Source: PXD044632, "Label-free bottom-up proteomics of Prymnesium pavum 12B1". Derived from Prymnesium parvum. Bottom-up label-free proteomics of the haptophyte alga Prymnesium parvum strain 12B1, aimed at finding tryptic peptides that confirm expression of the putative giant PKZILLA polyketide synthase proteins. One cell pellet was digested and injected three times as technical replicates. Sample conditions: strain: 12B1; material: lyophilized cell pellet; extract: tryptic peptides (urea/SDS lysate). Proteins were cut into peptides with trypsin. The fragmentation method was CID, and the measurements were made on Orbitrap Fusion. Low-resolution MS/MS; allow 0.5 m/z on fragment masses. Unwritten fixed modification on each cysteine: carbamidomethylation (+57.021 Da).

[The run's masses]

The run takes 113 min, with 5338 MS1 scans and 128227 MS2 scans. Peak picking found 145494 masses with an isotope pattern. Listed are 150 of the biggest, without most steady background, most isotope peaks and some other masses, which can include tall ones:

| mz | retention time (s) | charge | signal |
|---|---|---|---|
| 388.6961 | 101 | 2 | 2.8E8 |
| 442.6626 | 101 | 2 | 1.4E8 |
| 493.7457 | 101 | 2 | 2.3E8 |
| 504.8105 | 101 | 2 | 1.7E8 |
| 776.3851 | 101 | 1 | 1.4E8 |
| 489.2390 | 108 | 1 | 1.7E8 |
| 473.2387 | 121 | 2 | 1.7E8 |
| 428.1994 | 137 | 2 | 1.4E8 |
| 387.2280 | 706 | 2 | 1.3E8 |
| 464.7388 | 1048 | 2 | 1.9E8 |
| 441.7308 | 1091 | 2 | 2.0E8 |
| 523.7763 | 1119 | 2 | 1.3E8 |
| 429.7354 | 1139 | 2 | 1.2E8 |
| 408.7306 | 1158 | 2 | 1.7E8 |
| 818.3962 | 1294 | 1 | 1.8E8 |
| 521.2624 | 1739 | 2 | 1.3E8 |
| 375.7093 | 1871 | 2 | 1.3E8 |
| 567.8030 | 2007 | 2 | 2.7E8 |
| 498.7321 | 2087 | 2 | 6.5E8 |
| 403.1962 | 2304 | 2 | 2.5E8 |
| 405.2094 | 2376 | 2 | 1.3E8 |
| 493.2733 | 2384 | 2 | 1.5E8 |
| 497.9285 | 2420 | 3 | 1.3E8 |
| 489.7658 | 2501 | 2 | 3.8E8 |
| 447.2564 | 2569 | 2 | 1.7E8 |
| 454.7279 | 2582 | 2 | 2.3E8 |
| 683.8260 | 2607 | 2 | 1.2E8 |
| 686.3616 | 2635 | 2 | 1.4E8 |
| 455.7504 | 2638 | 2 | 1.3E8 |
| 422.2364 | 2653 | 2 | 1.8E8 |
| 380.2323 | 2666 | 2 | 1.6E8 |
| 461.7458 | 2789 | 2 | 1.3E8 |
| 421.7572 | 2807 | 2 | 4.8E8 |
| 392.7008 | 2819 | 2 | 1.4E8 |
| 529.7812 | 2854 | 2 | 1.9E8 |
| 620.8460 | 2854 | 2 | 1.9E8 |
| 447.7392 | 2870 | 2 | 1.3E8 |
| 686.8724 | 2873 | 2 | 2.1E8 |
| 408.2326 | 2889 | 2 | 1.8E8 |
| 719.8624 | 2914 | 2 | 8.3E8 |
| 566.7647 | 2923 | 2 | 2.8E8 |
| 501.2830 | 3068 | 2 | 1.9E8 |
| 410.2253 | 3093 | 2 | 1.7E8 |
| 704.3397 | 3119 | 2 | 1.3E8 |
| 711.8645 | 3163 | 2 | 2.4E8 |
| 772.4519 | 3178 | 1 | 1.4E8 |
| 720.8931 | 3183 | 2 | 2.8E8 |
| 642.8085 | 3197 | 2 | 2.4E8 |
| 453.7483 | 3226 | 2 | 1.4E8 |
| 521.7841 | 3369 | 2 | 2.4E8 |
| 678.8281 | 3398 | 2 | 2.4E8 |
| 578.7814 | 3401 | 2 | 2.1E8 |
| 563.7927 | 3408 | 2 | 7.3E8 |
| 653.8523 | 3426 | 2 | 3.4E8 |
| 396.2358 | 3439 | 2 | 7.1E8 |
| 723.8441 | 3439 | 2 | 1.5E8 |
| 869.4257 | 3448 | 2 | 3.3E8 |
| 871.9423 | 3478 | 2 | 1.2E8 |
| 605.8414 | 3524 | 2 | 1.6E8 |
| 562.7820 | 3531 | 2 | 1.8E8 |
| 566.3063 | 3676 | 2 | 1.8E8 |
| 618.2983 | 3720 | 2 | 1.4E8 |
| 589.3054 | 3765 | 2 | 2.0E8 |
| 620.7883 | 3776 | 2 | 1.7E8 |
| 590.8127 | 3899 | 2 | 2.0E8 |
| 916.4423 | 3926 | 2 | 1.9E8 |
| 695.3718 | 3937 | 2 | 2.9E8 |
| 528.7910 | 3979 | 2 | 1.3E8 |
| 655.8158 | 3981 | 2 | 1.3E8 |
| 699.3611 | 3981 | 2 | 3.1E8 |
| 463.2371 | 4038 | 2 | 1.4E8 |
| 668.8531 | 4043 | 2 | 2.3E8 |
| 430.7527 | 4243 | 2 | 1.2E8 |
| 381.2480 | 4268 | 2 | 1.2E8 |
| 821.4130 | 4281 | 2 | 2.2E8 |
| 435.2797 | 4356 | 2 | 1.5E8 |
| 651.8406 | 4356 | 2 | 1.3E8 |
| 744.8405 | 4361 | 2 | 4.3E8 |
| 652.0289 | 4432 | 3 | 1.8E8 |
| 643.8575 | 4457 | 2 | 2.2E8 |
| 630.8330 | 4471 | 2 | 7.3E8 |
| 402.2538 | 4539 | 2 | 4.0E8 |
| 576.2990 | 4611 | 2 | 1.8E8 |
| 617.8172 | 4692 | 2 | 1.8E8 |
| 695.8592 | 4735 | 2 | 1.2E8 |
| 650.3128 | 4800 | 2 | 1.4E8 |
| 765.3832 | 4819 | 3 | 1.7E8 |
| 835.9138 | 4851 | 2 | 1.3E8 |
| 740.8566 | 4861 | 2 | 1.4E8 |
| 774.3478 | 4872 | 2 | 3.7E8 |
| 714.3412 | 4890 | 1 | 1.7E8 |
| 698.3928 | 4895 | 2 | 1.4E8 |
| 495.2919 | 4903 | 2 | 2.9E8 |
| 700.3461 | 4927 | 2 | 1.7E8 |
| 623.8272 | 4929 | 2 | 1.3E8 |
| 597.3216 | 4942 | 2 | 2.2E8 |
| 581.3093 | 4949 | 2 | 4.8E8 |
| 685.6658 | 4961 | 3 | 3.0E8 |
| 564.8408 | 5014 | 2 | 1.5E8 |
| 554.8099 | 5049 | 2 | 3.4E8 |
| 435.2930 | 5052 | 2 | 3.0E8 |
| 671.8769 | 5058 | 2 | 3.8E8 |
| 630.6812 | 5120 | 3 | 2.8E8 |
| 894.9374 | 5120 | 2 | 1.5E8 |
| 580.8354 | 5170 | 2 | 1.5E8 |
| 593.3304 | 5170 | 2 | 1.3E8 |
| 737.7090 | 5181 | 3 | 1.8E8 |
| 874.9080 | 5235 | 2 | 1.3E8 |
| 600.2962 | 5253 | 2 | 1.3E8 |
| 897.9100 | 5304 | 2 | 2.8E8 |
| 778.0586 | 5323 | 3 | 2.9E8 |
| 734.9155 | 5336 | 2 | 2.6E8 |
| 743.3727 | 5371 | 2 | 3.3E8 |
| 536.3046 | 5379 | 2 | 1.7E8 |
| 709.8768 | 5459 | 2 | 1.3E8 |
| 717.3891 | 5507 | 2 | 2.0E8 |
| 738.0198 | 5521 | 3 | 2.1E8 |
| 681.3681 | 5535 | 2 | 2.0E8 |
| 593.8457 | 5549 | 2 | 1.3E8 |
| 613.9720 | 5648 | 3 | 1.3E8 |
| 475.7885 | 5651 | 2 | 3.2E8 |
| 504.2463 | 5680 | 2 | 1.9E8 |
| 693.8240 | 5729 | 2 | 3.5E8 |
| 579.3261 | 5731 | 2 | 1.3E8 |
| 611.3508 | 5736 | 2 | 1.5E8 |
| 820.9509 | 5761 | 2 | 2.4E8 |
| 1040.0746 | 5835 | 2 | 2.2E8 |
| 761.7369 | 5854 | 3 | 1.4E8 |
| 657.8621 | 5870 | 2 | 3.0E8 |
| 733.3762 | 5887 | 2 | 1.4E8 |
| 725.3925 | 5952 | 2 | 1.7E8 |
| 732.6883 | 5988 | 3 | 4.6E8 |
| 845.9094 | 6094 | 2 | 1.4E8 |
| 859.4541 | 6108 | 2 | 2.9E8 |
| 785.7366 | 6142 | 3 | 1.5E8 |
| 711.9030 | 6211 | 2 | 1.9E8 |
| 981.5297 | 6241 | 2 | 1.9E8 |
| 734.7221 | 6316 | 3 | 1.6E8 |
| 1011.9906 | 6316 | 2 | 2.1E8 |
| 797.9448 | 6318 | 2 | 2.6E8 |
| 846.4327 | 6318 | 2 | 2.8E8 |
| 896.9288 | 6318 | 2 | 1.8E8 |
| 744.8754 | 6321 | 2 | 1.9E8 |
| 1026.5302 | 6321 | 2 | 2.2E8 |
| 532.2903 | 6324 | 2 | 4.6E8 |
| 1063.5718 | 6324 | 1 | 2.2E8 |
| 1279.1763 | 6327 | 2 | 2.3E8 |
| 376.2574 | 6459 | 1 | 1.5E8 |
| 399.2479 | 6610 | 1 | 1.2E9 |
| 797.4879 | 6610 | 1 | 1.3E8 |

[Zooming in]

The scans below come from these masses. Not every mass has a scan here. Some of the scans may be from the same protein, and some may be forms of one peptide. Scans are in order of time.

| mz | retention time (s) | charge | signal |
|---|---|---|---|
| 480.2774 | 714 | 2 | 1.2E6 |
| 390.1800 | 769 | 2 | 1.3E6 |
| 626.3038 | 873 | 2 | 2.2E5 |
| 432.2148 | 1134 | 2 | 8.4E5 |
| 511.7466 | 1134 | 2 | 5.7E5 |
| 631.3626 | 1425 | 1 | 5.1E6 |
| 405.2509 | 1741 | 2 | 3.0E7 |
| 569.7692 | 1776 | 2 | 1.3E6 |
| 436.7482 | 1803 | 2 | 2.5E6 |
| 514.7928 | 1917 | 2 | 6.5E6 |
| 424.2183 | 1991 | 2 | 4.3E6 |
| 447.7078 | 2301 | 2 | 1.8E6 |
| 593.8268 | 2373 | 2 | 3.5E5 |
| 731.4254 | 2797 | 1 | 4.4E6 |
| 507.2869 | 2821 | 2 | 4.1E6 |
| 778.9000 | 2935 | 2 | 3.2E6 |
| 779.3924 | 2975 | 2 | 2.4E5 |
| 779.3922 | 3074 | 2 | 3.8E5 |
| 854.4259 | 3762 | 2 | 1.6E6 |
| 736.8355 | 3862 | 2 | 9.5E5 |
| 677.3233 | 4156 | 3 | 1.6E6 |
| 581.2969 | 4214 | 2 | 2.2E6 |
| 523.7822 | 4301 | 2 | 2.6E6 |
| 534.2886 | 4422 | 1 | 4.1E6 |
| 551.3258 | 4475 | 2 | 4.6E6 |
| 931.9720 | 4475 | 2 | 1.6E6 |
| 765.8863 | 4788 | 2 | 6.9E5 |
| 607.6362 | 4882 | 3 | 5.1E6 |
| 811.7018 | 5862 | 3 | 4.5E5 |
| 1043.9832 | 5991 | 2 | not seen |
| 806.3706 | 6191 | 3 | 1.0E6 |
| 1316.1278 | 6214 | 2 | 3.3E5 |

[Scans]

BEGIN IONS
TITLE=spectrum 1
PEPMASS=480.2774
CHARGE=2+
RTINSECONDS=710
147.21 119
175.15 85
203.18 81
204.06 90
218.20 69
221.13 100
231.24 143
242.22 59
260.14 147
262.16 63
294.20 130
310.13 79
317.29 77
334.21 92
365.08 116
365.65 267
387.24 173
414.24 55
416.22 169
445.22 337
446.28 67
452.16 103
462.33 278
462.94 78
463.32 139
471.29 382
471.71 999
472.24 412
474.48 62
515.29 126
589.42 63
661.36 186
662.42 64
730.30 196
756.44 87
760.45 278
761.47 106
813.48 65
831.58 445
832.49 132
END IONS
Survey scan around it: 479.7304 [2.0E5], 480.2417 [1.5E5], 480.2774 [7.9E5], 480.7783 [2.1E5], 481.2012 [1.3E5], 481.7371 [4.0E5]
Suggested sequence: KAVTDGAIGK (confidence 0.99)
From: D-xylose 1-dehydrogenase (NADP(+), D-xylono-1,5-lactone-forming) (AB1Y20_015393, A0AB34K0R3)
Fragment matches: y1 147.21, y2 204.06, y3 317.29, y9 2+ 416.22, y5 445.22, y5 iso1 446.28, precursor-H2O 2+ 471.71, precursor-NH3 2+ 472.24, b5 515.29, y7 661.36, y7 iso1 662.42, b8 756.44, y8 760.45, y8 iso1 761.47, y9 831.58, y9 iso1 832.49

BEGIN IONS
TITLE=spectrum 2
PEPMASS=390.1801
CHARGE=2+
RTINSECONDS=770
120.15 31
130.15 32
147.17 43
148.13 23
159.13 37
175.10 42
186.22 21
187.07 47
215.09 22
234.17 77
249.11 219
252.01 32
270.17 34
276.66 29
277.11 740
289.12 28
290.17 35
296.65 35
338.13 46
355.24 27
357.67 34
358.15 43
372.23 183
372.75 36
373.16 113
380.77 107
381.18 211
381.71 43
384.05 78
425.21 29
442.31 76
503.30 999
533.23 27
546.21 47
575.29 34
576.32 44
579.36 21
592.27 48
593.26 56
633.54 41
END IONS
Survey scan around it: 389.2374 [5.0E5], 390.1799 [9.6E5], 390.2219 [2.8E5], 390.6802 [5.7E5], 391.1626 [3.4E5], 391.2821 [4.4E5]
Suggested sequence: FEPGDSK (confidence 0.80); alternatively none of these (confidence 0.20)
From: Urease (AB1Y20_023302, A0AB34JCS5), if the peptide is right
Fragment matches: y1-NH3 130.15, y1 147.17, y2 234.17, a2 249.11, b2 277.11, precursor-H2O 2+ 381.18, y5 503.30, b5 546.21

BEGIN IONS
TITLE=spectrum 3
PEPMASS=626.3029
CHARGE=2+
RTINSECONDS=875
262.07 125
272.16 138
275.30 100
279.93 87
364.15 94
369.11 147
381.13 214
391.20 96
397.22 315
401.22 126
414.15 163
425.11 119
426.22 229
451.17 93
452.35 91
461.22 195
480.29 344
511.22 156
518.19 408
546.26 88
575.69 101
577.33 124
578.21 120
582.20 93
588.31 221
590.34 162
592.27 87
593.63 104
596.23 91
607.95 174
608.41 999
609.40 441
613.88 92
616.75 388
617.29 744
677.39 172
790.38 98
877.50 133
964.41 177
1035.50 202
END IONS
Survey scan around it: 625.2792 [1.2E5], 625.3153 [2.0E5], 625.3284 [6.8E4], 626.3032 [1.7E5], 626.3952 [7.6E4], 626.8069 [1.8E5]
Suggested sequence: unidentified

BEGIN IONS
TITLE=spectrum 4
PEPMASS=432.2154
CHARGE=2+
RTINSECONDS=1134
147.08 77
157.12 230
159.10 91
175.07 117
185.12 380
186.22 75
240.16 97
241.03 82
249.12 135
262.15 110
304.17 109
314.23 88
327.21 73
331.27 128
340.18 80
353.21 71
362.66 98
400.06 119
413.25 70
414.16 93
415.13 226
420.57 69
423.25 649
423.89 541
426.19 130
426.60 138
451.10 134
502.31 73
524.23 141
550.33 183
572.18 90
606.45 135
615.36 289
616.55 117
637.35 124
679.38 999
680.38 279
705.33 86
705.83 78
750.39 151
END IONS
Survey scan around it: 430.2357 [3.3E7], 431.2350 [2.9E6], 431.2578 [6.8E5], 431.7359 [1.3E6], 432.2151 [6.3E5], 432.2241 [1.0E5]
Suggested sequence: LAEVM[Oxidation]ER (confidence 0.99)
From: Urease (AB1Y20_023302, A0AB34JCS5)
Fragment matches: a2 or y1-H2O 157.12, y1 175.07, b2 185.12, y2 304.17, b3 314.23, y5 2+ 340.18, b4 413.25, precursor-H2O 2+ 423.25, y3 451.10, y4 550.33, y5 679.38, y5 iso1 680.38, y6 750.39

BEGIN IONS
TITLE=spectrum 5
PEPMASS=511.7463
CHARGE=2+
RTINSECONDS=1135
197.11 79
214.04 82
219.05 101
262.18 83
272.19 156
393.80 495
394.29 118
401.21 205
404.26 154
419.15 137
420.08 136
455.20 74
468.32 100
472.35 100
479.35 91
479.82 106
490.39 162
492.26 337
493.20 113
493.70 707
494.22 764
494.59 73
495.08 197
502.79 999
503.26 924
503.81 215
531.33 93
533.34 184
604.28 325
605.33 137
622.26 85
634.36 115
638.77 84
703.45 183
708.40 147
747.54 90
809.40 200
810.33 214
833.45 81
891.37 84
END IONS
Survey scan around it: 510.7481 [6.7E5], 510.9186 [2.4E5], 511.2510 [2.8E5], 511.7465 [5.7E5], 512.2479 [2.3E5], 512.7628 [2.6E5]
Suggested sequence: MSTVAETQR (confidence 0.99)
From: Uncharacterized protein (AB1Y20_016854, A0AB34ICA1)
Fragment matches: b2 219.05, y7-H2O 2+ 393.80, b4-H2O 401.21, y3 404.26, b4 419.15, b5-H2O 472.35, b5 490.39, precursor-H2O 2+ 502.79, y4 533.34, y5 604.28, y5 iso1 605.33, y6 703.45, y8 891.37

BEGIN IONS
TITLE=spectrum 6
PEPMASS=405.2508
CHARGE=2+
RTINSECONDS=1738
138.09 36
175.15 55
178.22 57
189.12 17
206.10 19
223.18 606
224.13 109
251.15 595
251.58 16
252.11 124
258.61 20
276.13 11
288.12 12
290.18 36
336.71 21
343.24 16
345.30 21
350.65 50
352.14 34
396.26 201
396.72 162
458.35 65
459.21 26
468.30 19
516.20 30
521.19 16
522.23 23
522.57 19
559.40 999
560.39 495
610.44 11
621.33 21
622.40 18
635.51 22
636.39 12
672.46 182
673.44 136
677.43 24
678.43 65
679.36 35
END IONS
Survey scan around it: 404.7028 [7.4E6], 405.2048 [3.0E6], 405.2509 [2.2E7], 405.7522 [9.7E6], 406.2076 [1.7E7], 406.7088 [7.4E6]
Suggested sequence: HITLAVR (confidence 0.99)
From: Histone H2A (AB1Y20_001644, A0AB34K8S9)
Fragment matches: y1 175.15, a2 223.18, b2 251.15, y6 2+ 336.71, y3 345.30, b3 352.14, precursor-H2O 2+ 396.26, y4 458.35, y4 iso1 459.21, y5 559.40, y5 iso1 560.39, b6 635.51, b6 iso1 636.39, y6 672.46

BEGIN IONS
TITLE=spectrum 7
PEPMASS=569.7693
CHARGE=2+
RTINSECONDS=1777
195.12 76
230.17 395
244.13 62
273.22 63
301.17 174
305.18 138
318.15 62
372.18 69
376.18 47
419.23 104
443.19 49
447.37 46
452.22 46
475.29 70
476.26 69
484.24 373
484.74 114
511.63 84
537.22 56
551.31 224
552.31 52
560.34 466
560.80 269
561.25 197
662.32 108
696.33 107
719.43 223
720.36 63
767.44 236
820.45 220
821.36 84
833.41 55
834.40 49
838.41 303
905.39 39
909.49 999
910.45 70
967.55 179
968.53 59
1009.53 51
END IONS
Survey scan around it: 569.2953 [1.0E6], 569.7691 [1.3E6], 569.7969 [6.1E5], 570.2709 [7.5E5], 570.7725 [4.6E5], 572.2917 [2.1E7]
Suggested sequence: TQAAADEFASK (confidence 0.99)
From: D-xylose 1-dehydrogenase (NADP(+), D-xylono-1,5-lactone-forming) (AB1Y20_015393, A0AB34K0R3)
Fragment matches: b2 230.17, a3 273.22, b3 301.17, y3 305.18, b4 372.18, b5 443.19, y4 452.22, precursor-H2O 2+ 560.34, y6 696.33, y7 767.44, y8-H2O 820.45, b8 834.40, y8 838.41, b9 905.39, y9 909.49, y9 iso1 910.45

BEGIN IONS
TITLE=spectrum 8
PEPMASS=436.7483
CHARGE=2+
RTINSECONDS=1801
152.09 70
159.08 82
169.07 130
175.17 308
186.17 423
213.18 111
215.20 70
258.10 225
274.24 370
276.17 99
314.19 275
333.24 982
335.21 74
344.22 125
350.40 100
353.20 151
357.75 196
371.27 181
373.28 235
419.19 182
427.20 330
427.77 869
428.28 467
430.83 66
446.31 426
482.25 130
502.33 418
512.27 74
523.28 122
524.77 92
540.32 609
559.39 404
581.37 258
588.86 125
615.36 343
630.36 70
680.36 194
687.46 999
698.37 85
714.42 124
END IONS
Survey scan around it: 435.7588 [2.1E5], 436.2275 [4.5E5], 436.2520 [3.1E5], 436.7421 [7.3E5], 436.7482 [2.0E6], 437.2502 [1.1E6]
Suggested sequence: GQQLLGTR (confidence 0.99)
From: Urease (AB1Y20_023302, A0AB34JCS5)
Fragment matches: b2-NH3 169.07, y1 175.17, b2 186.17, y2-H2O 258.10, y2 276.17, b3 314.19, y3 333.24, y6-H2O 2+ 335.21, y6 2+ 344.22, b4 427.20, precursor-H2O 2+ 427.77, y4 446.31, a5 512.27, b5-NH3 523.28, b5 540.32, y5 559.39, b7-H2O 680.36, y6 687.46, b7 698.37

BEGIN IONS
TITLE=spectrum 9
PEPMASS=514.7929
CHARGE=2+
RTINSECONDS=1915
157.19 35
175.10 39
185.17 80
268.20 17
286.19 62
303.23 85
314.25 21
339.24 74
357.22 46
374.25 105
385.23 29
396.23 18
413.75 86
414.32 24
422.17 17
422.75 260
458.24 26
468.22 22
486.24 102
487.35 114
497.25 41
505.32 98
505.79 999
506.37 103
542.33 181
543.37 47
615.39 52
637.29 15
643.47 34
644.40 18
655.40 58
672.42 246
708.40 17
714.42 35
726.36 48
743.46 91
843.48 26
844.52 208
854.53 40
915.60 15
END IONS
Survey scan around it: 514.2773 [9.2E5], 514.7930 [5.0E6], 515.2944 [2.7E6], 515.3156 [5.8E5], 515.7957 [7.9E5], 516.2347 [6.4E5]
Suggested sequence: IATAGQLAQR (confidence 0.99)
From: Urease (AB1Y20_023302, A0AB34JCS5)
Fragment matches: y1 175.10, b2 185.17, b3-H2O 268.20, y2 303.23, b4-H2O 339.24, y3 374.25, b5-H2O 396.23, y8-H2O 2+ 413.75, b5 414.32, y8 2+ 422.75, y9 2+ 458.24, y4 487.35, precursor-H2O 2+ 505.79, b6 542.33, b6 iso1 543.37, y5 615.39, y6 672.42, b8-H2O 708.40, y7 743.46, y8 844.52, b9 854.53

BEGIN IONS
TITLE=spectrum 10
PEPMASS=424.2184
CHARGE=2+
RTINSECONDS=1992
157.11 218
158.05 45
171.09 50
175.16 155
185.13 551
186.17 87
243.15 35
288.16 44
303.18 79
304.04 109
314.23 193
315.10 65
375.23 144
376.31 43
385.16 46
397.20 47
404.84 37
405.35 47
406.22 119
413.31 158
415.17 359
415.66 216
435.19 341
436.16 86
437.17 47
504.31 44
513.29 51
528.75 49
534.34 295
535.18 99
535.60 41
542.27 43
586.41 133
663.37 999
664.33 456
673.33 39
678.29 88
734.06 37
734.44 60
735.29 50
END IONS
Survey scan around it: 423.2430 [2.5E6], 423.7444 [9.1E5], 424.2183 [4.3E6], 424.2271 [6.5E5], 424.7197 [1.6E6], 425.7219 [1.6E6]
Against scan 4, the neutral mass is about 15.99 Da lighter. Shared peaks include scan 4's b2, b3, b4 and y1. Moved by the same mass: scan 4's y3 to 435.19, y4 to 534.34, y5 to 663.37, y6 to 734.44.
Suggested sequence: LAEVMER (confidence 0.99)
From: Urease (AB1Y20_023302, A0AB34JCS5)
Fragment matches: y1-H2O or a2 157.11, y1 175.16, b2 185.13, b3 314.23, b4 413.31, precursor-H2O 2+ 415.17, y3 435.19, y3 iso1 436.16, y4 534.34, y4 iso1 535.18, y5 663.37, y5 iso1 664.33, b6 673.33, y6 734.44

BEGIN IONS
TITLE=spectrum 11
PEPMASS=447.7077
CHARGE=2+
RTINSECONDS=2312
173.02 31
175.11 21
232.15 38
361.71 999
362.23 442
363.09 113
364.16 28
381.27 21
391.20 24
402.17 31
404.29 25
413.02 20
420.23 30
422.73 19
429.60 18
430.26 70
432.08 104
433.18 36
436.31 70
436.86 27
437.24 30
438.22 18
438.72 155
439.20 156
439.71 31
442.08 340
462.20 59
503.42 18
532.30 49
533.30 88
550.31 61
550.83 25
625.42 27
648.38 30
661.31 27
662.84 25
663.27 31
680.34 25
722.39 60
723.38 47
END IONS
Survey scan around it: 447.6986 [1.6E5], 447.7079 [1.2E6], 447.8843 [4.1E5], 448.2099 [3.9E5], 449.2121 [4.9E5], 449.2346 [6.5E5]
Suggested sequence: GDPYVMGR (confidence 0.99)
From: Urease (AB1Y20_023302, A0AB34JCS5)
Fragment matches: b2 173.02, y1 175.11, y2 232.15, y6 2+ 361.71, b4 433.18, precursor-H2O 2+ 438.72, y4 462.20, b5 532.30, y5 625.42, b6 663.27, y6 722.39

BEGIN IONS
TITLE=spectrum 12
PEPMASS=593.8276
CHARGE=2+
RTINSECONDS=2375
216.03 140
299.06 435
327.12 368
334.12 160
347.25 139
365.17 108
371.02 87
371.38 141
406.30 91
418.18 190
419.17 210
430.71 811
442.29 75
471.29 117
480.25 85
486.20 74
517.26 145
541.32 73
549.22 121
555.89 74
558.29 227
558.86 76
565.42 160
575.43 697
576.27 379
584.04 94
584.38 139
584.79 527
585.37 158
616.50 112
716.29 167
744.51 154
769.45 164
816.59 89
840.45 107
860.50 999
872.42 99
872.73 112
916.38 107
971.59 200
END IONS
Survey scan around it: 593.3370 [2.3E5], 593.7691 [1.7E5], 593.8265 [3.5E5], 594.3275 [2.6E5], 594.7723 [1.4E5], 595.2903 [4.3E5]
Suggested sequence: SQVQQVVATAR (confidence 0.80); alternatively ANEKARVAAEK (confidence 0.20)
The evidence is split between these peptides.
From: EF-hand domain-containing protein (AB1Y20_003709, A0AB34J715), if the peptide is right
Fragment matches (first sequence): b2 216.03, y3 347.25, y4 418.18, y9 2+ 486.20, y5 517.26, y10-H2O 2+ 541.32, precursor-H2O 2+ 584.79, y6 616.50, y7 744.51, b7 769.45, b8 840.45, y8 872.73, y9 971.59

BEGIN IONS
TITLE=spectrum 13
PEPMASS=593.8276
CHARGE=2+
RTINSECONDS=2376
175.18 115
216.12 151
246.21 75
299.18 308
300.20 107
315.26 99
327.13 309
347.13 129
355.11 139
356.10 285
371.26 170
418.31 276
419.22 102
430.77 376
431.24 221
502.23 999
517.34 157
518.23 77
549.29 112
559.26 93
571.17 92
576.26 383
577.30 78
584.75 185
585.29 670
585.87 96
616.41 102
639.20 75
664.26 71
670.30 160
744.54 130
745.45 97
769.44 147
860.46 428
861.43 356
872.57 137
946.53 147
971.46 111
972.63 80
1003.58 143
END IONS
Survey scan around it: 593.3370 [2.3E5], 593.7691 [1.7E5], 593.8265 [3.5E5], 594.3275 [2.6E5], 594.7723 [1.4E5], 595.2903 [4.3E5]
Suggested sequence: SQVQQVVATAR (confidence 0.99)
From: EF-hand domain-containing protein (AB1Y20_003709, A0AB34J715)
Fragment matches: y1 175.18, b2 216.12, y2 246.21, b3 315.26, y3 347.13, y4 418.31, y4 iso1 419.22, y5 517.34, b5 571.17, precursor-H2O 2+ 585.29, y6 616.41, b6 670.30, y7 744.54, b7 769.44, y8 872.57, y9 971.46, y9 iso1 972.63

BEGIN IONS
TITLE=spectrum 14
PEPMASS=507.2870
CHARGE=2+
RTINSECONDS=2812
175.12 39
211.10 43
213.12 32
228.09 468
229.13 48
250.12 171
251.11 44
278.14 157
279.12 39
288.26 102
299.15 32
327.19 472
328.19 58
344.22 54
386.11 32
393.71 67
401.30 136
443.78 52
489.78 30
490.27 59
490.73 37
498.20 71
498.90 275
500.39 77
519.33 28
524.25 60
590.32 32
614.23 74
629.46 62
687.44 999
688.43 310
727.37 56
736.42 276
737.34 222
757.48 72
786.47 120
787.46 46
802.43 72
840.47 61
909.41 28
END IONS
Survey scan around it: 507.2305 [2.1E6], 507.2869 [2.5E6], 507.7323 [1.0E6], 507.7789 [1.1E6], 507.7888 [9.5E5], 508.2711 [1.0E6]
Suggested sequence: LNVPAGSSIR (confidence 0.99)
From: Urease (AB1Y20_023302, A0AB34JCS5)
Fragment matches: y1 175.12, b2-NH3 211.10, b2 228.09, y2 288.26, a3 299.15, b3 327.19, y7 2+ 344.22, y8 2+ 393.71, y5 519.33, y6 590.32, y7 687.44, y7 iso1 688.43, y8 786.47, y8 iso1 787.46

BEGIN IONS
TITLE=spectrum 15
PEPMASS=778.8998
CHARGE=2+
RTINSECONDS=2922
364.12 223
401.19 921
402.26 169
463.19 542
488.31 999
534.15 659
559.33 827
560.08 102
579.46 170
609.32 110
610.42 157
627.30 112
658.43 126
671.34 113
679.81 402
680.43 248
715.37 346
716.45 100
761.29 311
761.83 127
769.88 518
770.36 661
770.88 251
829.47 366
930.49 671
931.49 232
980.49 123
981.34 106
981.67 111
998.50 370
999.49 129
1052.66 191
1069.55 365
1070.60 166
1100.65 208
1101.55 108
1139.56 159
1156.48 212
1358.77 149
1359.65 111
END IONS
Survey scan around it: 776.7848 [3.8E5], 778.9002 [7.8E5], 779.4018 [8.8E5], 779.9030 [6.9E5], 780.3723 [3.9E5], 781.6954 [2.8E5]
Suggested sequence: VVSGNGLTNGVASPER (confidence 0.99)
From: Urease (AB1Y20_023302, A0AB34JCS5)
Fragment matches: y3 401.19, y3 iso1 402.26, y4 488.31, y5 559.33, b7-H2O 609.32, b7-NH3 610.42, b7 627.30, y6 658.43, y14 2+ 679.81, y7 715.37, y7 iso1 716.45, precursor-H2O 2+ 769.88, y8 829.47, y9 930.49, y9 iso1 931.49, b11-H2O 980.49, b11 998.50, b11 iso1 999.49, b12 1069.55, b12 iso1 1070.60, y11 1100.65, y11 iso1 1101.55, b13-NH3 1139.56, b13 1156.48, y14 1358.77, y14 iso1 1359.65

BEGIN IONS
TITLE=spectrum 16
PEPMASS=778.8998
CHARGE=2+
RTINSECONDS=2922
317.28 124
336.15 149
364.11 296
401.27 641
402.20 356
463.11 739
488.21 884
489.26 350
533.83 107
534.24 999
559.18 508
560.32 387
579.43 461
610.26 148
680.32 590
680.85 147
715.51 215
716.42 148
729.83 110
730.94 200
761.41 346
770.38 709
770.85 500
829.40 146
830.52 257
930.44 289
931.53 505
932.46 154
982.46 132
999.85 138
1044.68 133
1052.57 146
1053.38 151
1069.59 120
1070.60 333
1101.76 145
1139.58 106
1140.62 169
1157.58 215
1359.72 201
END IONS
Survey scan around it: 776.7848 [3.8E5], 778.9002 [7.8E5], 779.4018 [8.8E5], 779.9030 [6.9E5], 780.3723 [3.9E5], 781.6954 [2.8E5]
The same precursor as scan 15 and at about the same time. The peaks in common include that scan's b12, y3, y4, y5, y7, y8 and y9.
Suggested sequence: VVSGNGLTNGVASPER (confidence 0.99)
From: Urease (AB1Y20_023302, A0AB34JCS5)
Fragment matches: y3 401.27, y4 488.21, y4 iso1 489.26, y5 559.18, b7-NH3 610.26, y14 2+ 680.32, y7 715.51, y15 2+ 729.83, precursor-NH3 2+ 770.85, y8 829.40, y9 930.44, b12-NH3 1052.57, b12 1069.59, b13-NH3 1139.58

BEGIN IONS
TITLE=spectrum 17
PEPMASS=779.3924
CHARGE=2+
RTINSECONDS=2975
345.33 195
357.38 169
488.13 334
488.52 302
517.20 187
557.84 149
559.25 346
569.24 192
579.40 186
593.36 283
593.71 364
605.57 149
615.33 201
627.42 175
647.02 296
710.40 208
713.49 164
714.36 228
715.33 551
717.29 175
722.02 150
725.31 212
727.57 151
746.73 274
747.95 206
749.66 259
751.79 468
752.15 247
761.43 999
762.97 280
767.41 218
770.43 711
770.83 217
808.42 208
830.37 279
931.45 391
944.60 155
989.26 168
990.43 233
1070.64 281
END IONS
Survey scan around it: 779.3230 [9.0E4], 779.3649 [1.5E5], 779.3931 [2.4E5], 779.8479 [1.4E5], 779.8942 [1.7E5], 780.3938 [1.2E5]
Compared with scan 15, the neutral mass is about 0.99 Da heavier. Recurring here: that scan's b7, y4, y5 and y7.
Suggested sequence: VVSGNGLTN[Deamidated]GVASPER (confidence 0.85); alternatively none of these (confidence 0.15)
From: Urease (AB1Y20_023302, A0AB34JCS5)
Fragment matches: y4 488.13, y5 559.25, b7 627.42, b8-H2O 710.40, y7 715.33, precursor-H2O 2+ 770.43, y8 830.37, y9 931.45, b12 1070.64

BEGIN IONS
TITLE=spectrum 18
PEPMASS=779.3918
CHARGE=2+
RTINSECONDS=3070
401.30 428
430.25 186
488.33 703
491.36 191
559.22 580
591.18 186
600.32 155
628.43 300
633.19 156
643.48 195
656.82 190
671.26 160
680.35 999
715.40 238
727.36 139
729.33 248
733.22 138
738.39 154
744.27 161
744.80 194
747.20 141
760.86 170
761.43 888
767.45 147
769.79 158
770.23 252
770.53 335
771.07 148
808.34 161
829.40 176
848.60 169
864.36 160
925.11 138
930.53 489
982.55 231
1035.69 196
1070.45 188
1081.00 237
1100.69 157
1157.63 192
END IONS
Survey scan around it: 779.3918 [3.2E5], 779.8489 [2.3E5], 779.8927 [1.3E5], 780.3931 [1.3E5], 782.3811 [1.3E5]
The same precursor as scan 17, but 2 min later. A modification may sit on another residue here, which would move the fragments between the two sites. Shared peaks include scan 17's b12, y4, y5 and y7.
Suggested sequence: VVSGN[Deamidated]GLTNGVASPER (confidence 0.95)
From: Urease (AB1Y20_023302, A0AB34JCS5)
Fragment matches: y3 401.30, a5 430.25, y4 488.33, y5 559.22, a7 600.32, b7 628.43, y14 2+ 680.35, y7 715.40, b8 729.33, precursor-H2O 2+ 770.53, y8 829.40, y9 930.53, b11-NH3 982.55, b12 1070.45, y11 1100.69, b13 1157.63

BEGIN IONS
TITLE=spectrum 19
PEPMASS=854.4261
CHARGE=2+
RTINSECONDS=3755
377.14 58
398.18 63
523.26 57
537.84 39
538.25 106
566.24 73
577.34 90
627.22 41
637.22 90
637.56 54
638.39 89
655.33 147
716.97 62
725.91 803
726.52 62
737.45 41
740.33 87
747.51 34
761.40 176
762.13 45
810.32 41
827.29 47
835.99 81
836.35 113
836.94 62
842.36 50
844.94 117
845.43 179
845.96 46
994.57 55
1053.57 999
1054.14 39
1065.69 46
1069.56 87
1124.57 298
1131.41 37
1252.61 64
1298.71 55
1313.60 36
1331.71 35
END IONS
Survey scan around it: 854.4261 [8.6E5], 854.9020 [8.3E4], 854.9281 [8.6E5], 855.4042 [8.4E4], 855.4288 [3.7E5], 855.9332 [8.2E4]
Suggested sequence: VSAPTQAPDTYSITTR (confidence 0.99)
From: D-xylose 1-dehydrogenase (NADP(+), D-xylono-1,5-lactone-forming) (AB1Y20_015393, A0AB34K0R3)
Fragment matches: y3 377.14, b6-H2O 566.24, y5 577.34, b7-H2O 637.22, b7 655.33, y13 2+ 725.91, y6 740.33, y14 2+ 761.40, precursor-H2O 2+ 845.43, y9 1053.57, y10 1124.57, b11 1131.41, y11 1252.61, b13-H2O 1313.60, b13 1331.71

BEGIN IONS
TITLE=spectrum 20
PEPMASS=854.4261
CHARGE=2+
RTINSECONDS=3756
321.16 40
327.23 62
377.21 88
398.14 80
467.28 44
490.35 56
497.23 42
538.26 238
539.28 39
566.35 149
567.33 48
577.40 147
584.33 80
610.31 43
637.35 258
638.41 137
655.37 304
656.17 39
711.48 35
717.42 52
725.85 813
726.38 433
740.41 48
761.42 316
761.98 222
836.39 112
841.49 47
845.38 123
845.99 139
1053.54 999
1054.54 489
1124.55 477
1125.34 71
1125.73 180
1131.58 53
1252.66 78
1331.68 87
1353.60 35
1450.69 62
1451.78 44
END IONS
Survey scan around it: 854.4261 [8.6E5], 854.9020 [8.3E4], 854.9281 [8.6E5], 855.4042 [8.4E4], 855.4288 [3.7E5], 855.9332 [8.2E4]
The same precursor as scan 19 and at about the same time. Recurring here: that scan's y3, y5, y6, y9, y10, y11, y13 2+ and y14 2+.
Suggested sequence: VSAPTQAPDTYSITTR (confidence 0.99)
From: D-xylose 1-dehydrogenase (NADP(+), D-xylono-1,5-lactone-forming) (AB1Y20_015393, A0AB34K0R3)
Fragment matches: a4 327.23, y3 377.21, y4 490.35, b6-H2O 566.35, y5 577.40, b6 584.33, b7-H2O 637.35, b7 655.37, y13 2+ 725.85, y6 740.41, y14 2+ 761.42, y7 841.49, precursor-H2O 2+ 845.38, y9 1053.54, y9 iso1 1054.54, y10 1124.55, b11 1131.58, y11 1252.66, b13 1331.68, y12 1353.60, y13 1450.69, y13 iso1 1451.78

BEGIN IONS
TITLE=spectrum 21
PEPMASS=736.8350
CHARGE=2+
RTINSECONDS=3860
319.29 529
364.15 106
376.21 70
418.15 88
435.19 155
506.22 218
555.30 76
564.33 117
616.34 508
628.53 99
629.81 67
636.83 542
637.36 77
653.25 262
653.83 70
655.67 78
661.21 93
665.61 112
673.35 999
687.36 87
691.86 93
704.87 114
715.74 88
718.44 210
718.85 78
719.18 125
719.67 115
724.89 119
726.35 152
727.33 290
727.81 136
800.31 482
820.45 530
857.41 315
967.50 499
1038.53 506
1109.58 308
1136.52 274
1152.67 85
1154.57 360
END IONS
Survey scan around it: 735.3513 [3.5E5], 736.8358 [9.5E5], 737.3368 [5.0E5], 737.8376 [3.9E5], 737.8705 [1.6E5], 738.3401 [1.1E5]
Suggested sequence: AEYAAM[Oxidation]FGPTVGDK (confidence 0.99)
From: Urease (AB1Y20_023302, A0AB34JCS5)
Fragment matches: y3 319.29, b3 364.15, y4 418.15, b4 435.19, b5 506.22, y11 2+ 555.30, y6 616.34, y12 2+ 636.83, b6 653.25, y7 673.35, precursor-H2O 2+ 727.81, b7 800.31, y8 820.45, b8 857.41, y9 967.50, y10 1038.53, y11 1109.58, b11-H2O 1136.52, b11 1154.57

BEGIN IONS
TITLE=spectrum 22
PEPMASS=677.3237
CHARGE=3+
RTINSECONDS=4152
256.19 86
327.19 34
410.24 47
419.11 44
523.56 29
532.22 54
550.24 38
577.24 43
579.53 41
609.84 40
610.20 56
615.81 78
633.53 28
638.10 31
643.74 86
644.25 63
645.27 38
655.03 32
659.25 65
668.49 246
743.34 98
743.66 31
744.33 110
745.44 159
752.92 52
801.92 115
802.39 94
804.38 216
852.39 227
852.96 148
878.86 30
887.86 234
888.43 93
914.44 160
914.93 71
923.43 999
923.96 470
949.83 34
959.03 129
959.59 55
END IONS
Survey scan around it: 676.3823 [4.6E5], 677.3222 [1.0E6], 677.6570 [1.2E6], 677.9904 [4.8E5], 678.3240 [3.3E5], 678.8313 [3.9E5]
Suggested sequence: not identified

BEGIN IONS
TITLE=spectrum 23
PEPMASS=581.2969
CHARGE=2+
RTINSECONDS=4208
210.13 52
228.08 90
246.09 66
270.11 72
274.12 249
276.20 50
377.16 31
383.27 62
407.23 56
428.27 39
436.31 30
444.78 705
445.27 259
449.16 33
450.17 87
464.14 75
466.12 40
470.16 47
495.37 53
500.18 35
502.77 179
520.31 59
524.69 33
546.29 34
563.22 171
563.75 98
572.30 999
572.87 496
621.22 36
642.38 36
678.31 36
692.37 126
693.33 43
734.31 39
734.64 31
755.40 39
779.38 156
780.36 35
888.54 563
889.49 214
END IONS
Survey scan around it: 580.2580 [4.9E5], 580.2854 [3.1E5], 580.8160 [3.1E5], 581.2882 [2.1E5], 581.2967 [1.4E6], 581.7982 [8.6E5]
Suggested sequence: DGTPVATLMTR (confidence 0.99)
From: Urease (AB1Y20_023302, A0AB34JCS5)
Fragment matches: a3 246.09, b3 274.12, y2 276.20, y3 407.23, y8 2+ 444.78, b5 470.16, y9 2+ 495.37, y4 520.31, precursor-H2O 2+ 572.30, b7 642.38, y6 692.37, y6 iso1 693.33, b8 755.40, y8 888.54, y8 iso1 889.49

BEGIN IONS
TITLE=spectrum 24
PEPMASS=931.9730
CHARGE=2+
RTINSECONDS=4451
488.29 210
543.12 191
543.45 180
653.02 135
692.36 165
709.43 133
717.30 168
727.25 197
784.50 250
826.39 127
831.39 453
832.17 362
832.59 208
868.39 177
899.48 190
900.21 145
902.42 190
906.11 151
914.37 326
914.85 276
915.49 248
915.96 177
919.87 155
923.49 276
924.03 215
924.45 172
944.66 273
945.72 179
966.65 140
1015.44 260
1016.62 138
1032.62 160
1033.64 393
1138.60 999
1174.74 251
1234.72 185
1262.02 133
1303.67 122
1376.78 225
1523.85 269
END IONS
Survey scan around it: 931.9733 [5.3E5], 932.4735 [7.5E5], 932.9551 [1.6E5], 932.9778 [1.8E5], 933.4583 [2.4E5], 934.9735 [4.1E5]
Suggested sequence: LVQFSDGTAINSSPEAVK (confidence 0.90)
From: Uncharacterized protein (AB1Y20_016854, A0AB34ICA1)
Fragment matches: b4 488.29, y5 543.12, y7 717.30, y8 831.39, b9-NH3 902.42, y9 944.66, y9 iso1 945.72, y10 1015.44, y10 iso1 1016.62, b10 1032.62, b13-NH3 1303.67

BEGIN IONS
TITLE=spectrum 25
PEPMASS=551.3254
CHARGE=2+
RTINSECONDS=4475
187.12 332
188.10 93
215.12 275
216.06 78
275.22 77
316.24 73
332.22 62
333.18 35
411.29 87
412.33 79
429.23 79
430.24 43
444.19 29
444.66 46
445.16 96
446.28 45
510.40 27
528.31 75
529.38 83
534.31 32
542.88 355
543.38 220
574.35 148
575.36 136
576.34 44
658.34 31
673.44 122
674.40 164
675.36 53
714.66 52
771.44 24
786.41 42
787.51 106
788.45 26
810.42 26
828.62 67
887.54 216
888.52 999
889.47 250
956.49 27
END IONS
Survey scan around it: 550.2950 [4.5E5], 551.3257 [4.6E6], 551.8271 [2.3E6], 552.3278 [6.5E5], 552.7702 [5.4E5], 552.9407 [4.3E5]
Suggested sequence: TITLVEIGGAK (confidence 0.99)
From: Urease (AB1Y20_023302, A0AB34JCS5)
Fragment matches: a2 187.12, b2 215.12, y3 275.22, b3 316.24, y4 332.22, b4-H2O 411.29, b4 429.23, y9 2+ 444.19, y5 445.16, b5-H2O 510.40, b5 528.31, y6 574.35, y7 673.44, y8 786.41, y9 887.54

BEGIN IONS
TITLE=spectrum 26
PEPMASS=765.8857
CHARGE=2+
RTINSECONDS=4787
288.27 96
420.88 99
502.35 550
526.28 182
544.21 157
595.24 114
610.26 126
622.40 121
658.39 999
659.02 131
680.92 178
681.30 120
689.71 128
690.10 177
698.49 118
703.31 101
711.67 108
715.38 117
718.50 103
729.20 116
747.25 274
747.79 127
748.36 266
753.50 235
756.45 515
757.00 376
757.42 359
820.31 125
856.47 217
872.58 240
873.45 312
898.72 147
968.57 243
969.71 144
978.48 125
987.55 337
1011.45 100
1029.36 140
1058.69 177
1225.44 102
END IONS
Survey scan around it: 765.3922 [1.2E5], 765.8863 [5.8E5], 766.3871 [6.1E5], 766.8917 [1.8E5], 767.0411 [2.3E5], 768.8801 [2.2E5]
Suggested sequence: GITNSADDVGVDVLR (confidence 0.99)
From: RNA 3'-terminal-phosphate cyclase (ATP) (AB1Y20_000425, A0AB34KAE2)
Fragment matches: y2 288.27, y4 502.35, b6-H2O 526.28, b6 544.21, y6 658.39, y13 2+ 680.92, precursor-H2O 2+ 757.00, b9-NH3 856.47, y8 872.58, b9 873.45, y9 987.55, b11-H2O 1011.45, b11 1029.36, y10 1058.69, b13-H2O 1225.44

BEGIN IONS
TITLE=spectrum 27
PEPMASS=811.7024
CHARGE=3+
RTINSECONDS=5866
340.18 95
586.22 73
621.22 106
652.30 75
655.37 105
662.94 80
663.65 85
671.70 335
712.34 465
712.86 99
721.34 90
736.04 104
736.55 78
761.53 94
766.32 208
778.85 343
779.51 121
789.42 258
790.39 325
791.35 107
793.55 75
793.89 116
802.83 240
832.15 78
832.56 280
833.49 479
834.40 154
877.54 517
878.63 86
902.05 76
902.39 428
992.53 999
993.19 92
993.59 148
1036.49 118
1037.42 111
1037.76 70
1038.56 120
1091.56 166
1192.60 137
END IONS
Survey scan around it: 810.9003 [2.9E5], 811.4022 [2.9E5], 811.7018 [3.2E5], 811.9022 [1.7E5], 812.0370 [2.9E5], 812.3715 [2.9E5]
Suggested sequence: DM[Oxidation]VHNSAMPEITVDPETFEVR (confidence 0.80); alternatively DMVHNSAM[Oxidation]PEITVDPETFEVR (confidence 0.10)
The doubt is over which residue is modified.
From: Urease (AB1Y20_023302, A0AB34JCS5)
Fragment matches (first sequence): b11 2+ 621.22, b12-H2O 2+ 662.94, b12 2+ 671.70, b13-H2O 2+ 712.34, b13 2+ 721.34, y13 2+ 766.32, b14 2+ 778.85, y14 2+ 832.15, y7 877.54, y7 iso1 878.63, y16-H2O 2+ 902.05, b8 902.39, y8 992.53, y18 2+ 1036.49, y9 1091.56, y10 1192.60

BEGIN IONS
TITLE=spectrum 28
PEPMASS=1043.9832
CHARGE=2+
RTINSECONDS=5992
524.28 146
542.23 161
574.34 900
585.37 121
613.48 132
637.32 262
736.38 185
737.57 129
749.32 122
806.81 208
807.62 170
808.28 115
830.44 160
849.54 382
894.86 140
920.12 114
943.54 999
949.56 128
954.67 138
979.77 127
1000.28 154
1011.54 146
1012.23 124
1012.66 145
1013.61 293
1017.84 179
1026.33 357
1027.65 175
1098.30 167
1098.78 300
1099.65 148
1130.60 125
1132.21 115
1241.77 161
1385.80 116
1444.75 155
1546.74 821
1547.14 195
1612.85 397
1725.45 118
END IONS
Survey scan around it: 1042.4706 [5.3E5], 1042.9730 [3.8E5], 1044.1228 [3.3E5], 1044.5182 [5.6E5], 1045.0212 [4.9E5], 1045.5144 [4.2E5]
Suggested sequence: GNTSDPAGM[Oxidation]YEVLVAGASGFK (confidence 0.80); alternatively none of these (confidence 0.20)
From: Urease (AB1Y20_023302, A0AB34JCS5), if the peptide is right
Fragment matches: y7 637.32, y8 736.38, b9-NH3 830.44, y9 849.54, y19-H2O 2+ 949.56, y14 1444.75, y16 1612.85

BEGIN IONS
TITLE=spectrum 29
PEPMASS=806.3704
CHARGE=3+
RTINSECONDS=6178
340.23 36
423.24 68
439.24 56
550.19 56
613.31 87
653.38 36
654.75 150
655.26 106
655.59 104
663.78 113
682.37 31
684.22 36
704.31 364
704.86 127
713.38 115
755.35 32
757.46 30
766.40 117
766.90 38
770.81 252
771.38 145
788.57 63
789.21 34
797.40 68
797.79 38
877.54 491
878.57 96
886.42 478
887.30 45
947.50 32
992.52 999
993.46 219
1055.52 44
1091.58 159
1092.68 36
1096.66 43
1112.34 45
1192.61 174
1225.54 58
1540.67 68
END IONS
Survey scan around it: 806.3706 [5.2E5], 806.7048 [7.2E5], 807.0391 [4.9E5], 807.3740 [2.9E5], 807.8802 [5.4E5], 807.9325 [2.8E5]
Suggested sequence: DMVHNSAMPEITVDPETFEVR (confidence 0.90)
From: Urease (AB1Y20_023302, A0AB34JCS5)
Fragment matches: y7 2+ 439.24, y4 550.19, b11 2+ 613.31, y11 2+ 653.38, b12-H2O 2+ 654.75, b12 2+ 663.78, b6 684.22, b13-H2O 2+ 704.31, b13 2+ 713.38, b7 755.35, y13-H2O 2+ 757.46, y13 2+ 766.40, b14 2+ 770.81, y7 877.54, y7 iso1 878.57, b8 886.42, b8 iso1 887.30, y8 992.52, y8 iso1 993.46, y9 1091.58, y9 iso1 1092.68, b10 1112.34, y10 1192.61, b11 1225.54, b14 1540.67

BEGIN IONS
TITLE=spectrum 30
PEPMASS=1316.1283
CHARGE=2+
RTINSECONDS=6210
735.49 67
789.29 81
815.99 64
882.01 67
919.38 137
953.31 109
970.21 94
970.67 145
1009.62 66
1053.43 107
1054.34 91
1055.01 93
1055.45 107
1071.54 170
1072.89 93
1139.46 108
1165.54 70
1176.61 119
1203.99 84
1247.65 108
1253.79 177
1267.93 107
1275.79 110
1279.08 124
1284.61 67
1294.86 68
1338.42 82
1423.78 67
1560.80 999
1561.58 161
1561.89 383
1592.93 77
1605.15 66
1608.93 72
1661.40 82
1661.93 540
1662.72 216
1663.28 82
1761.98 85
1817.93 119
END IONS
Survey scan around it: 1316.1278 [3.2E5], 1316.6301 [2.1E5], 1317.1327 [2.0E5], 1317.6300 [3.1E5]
Suggested sequence: AGNPDVMEGVTPGMVTGVTTEAIAGEK (confidence 0.60); alternatively none of these (confidence 0.40)
From: Urease (AB1Y20_023302, A0AB34JCS5), if the peptide is right
Fragment matches: y9 919.38, b10-NH3 953.31, b10 970.67, b11-H2O 1053.43, b11 1071.54, y12 1176.61, y13 1275.79, y16 1560.80, y17 1661.93, y19 1817.93

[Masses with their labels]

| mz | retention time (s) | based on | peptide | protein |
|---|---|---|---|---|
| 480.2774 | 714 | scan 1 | KAVTDGAIGK | D-xylose 1-dehydrogenase (NADP(+), D-xylono-1,5-lactone-forming) (A0AB34K0R3) |
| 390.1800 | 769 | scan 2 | FEPGDSK (uncertain) | Urease (A0AB34JCS5), if the peptide is right |
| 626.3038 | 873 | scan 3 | not assigned | - |
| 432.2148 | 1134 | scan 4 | LAEVM[Oxidation]ER | Urease (A0AB34JCS5) |
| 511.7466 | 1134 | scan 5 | MSTVAETQR | Uncharacterized protein (A0AB34ICA1) |
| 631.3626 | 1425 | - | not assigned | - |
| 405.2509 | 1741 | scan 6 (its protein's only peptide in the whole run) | HITLAVR | Histone H2A (A0AB34K8S9) (rests on one peptide) |
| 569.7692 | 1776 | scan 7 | TQAAADEFASK | D-xylose 1-dehydrogenase (NADP(+), D-xylono-1,5-lactone-forming) (A0AB34K0R3) |
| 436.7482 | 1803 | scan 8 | GQQLLGTR | Urease (A0AB34JCS5) |
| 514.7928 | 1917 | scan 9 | IATAGQLAQR | Urease (A0AB34JCS5) |
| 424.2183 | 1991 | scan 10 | LAEVMER | Urease (A0AB34JCS5) |
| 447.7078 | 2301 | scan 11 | GDPYVMGR | Urease (A0AB34JCS5) |
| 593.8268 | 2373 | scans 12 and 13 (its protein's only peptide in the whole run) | SQVQQVVATAR | EF-hand domain-containing protein (A0AB34J715) (rests on one peptide) |
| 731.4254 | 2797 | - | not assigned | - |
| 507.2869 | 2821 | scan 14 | LNVPAGSSIR | Urease (A0AB34JCS5) |
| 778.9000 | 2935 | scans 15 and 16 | VVSGNGLTNGVASPER | Urease (A0AB34JCS5) |
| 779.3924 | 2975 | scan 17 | VVSGNGLTN[Deamidated]GVASPER | Urease (A0AB34JCS5) |
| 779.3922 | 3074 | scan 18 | VVSGN[Deamidated]GLTNGVASPER | Urease (A0AB34JCS5) |
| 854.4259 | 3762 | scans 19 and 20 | VSAPTQAPDTYSITTR | D-xylose 1-dehydrogenase (NADP(+), D-xylono-1,5-lactone-forming) (A0AB34K0R3) |
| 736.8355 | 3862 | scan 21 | AEYAAM[Oxidation]FGPTVGDK | Urease (A0AB34JCS5) |
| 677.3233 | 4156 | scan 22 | not assigned | - |
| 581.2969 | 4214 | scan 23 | DGTPVATLMTR | Urease (A0AB34JCS5) |
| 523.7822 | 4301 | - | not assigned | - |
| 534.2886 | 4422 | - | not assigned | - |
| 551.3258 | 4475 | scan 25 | TITLVEIGGAK | Urease (A0AB34JCS5) |
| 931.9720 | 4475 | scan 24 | LVQFSDGTAINSSPEAVK | Uncharacterized protein (A0AB34ICA1) |
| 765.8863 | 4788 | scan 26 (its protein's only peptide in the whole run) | GITNSADDVGVDVLR | RNA 3'-terminal-phosphate cyclase (ATP) (A0AB34KAE2) (rests on one peptide) |
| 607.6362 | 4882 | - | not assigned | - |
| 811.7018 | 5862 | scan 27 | DM[Oxidation]VHNSAMPEITVDPETFEVR (site uncertain) | Urease (A0AB34JCS5) |
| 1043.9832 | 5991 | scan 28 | GNTSDPAGM[Oxidation]YEVLVAGASGFK (uncertain) | Urease (A0AB34JCS5), if the peptide is right |
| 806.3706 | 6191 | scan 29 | DMVHNSAMPEITVDPETFEVR | Urease (A0AB34JCS5) |
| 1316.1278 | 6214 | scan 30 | AGNPDVMEGVTPGMVTGVTTEAIAGEK (uncertain) | Urease (A0AB34JCS5), if the peptide is right |

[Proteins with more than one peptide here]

- Scans 1, 7, 19 and 20: 3 peptides of D-xylose 1-dehydrogenase (NADP(+), D-xylono-1,5-lactone-forming) (AB1Y20_015393, A0AB34K0R3). These scans cover residues 35-45, 134-143 and 246-261 of its 350 residues.
- Scans 4, 8, 9, 10, 11, 14, 15, 16, 17, 18, 21, 23, 25, 27 and 29: 10 peptides of Urease (AB1Y20_023302, A0AB34JCS5). These scans cover residues 13-22, 49-67, 190-199, 207-217, 219-241, 259-280 and 789-809 of its 832 residues. Scans 2, 28 and 30 may belong here too.
- Scans 5 and 24: 2 peptides of Uncharacterized protein (AB1Y20_016854, A0AB34ICA1). These scans cover residues 977-994 and 1432-1440 of its 1716 residues.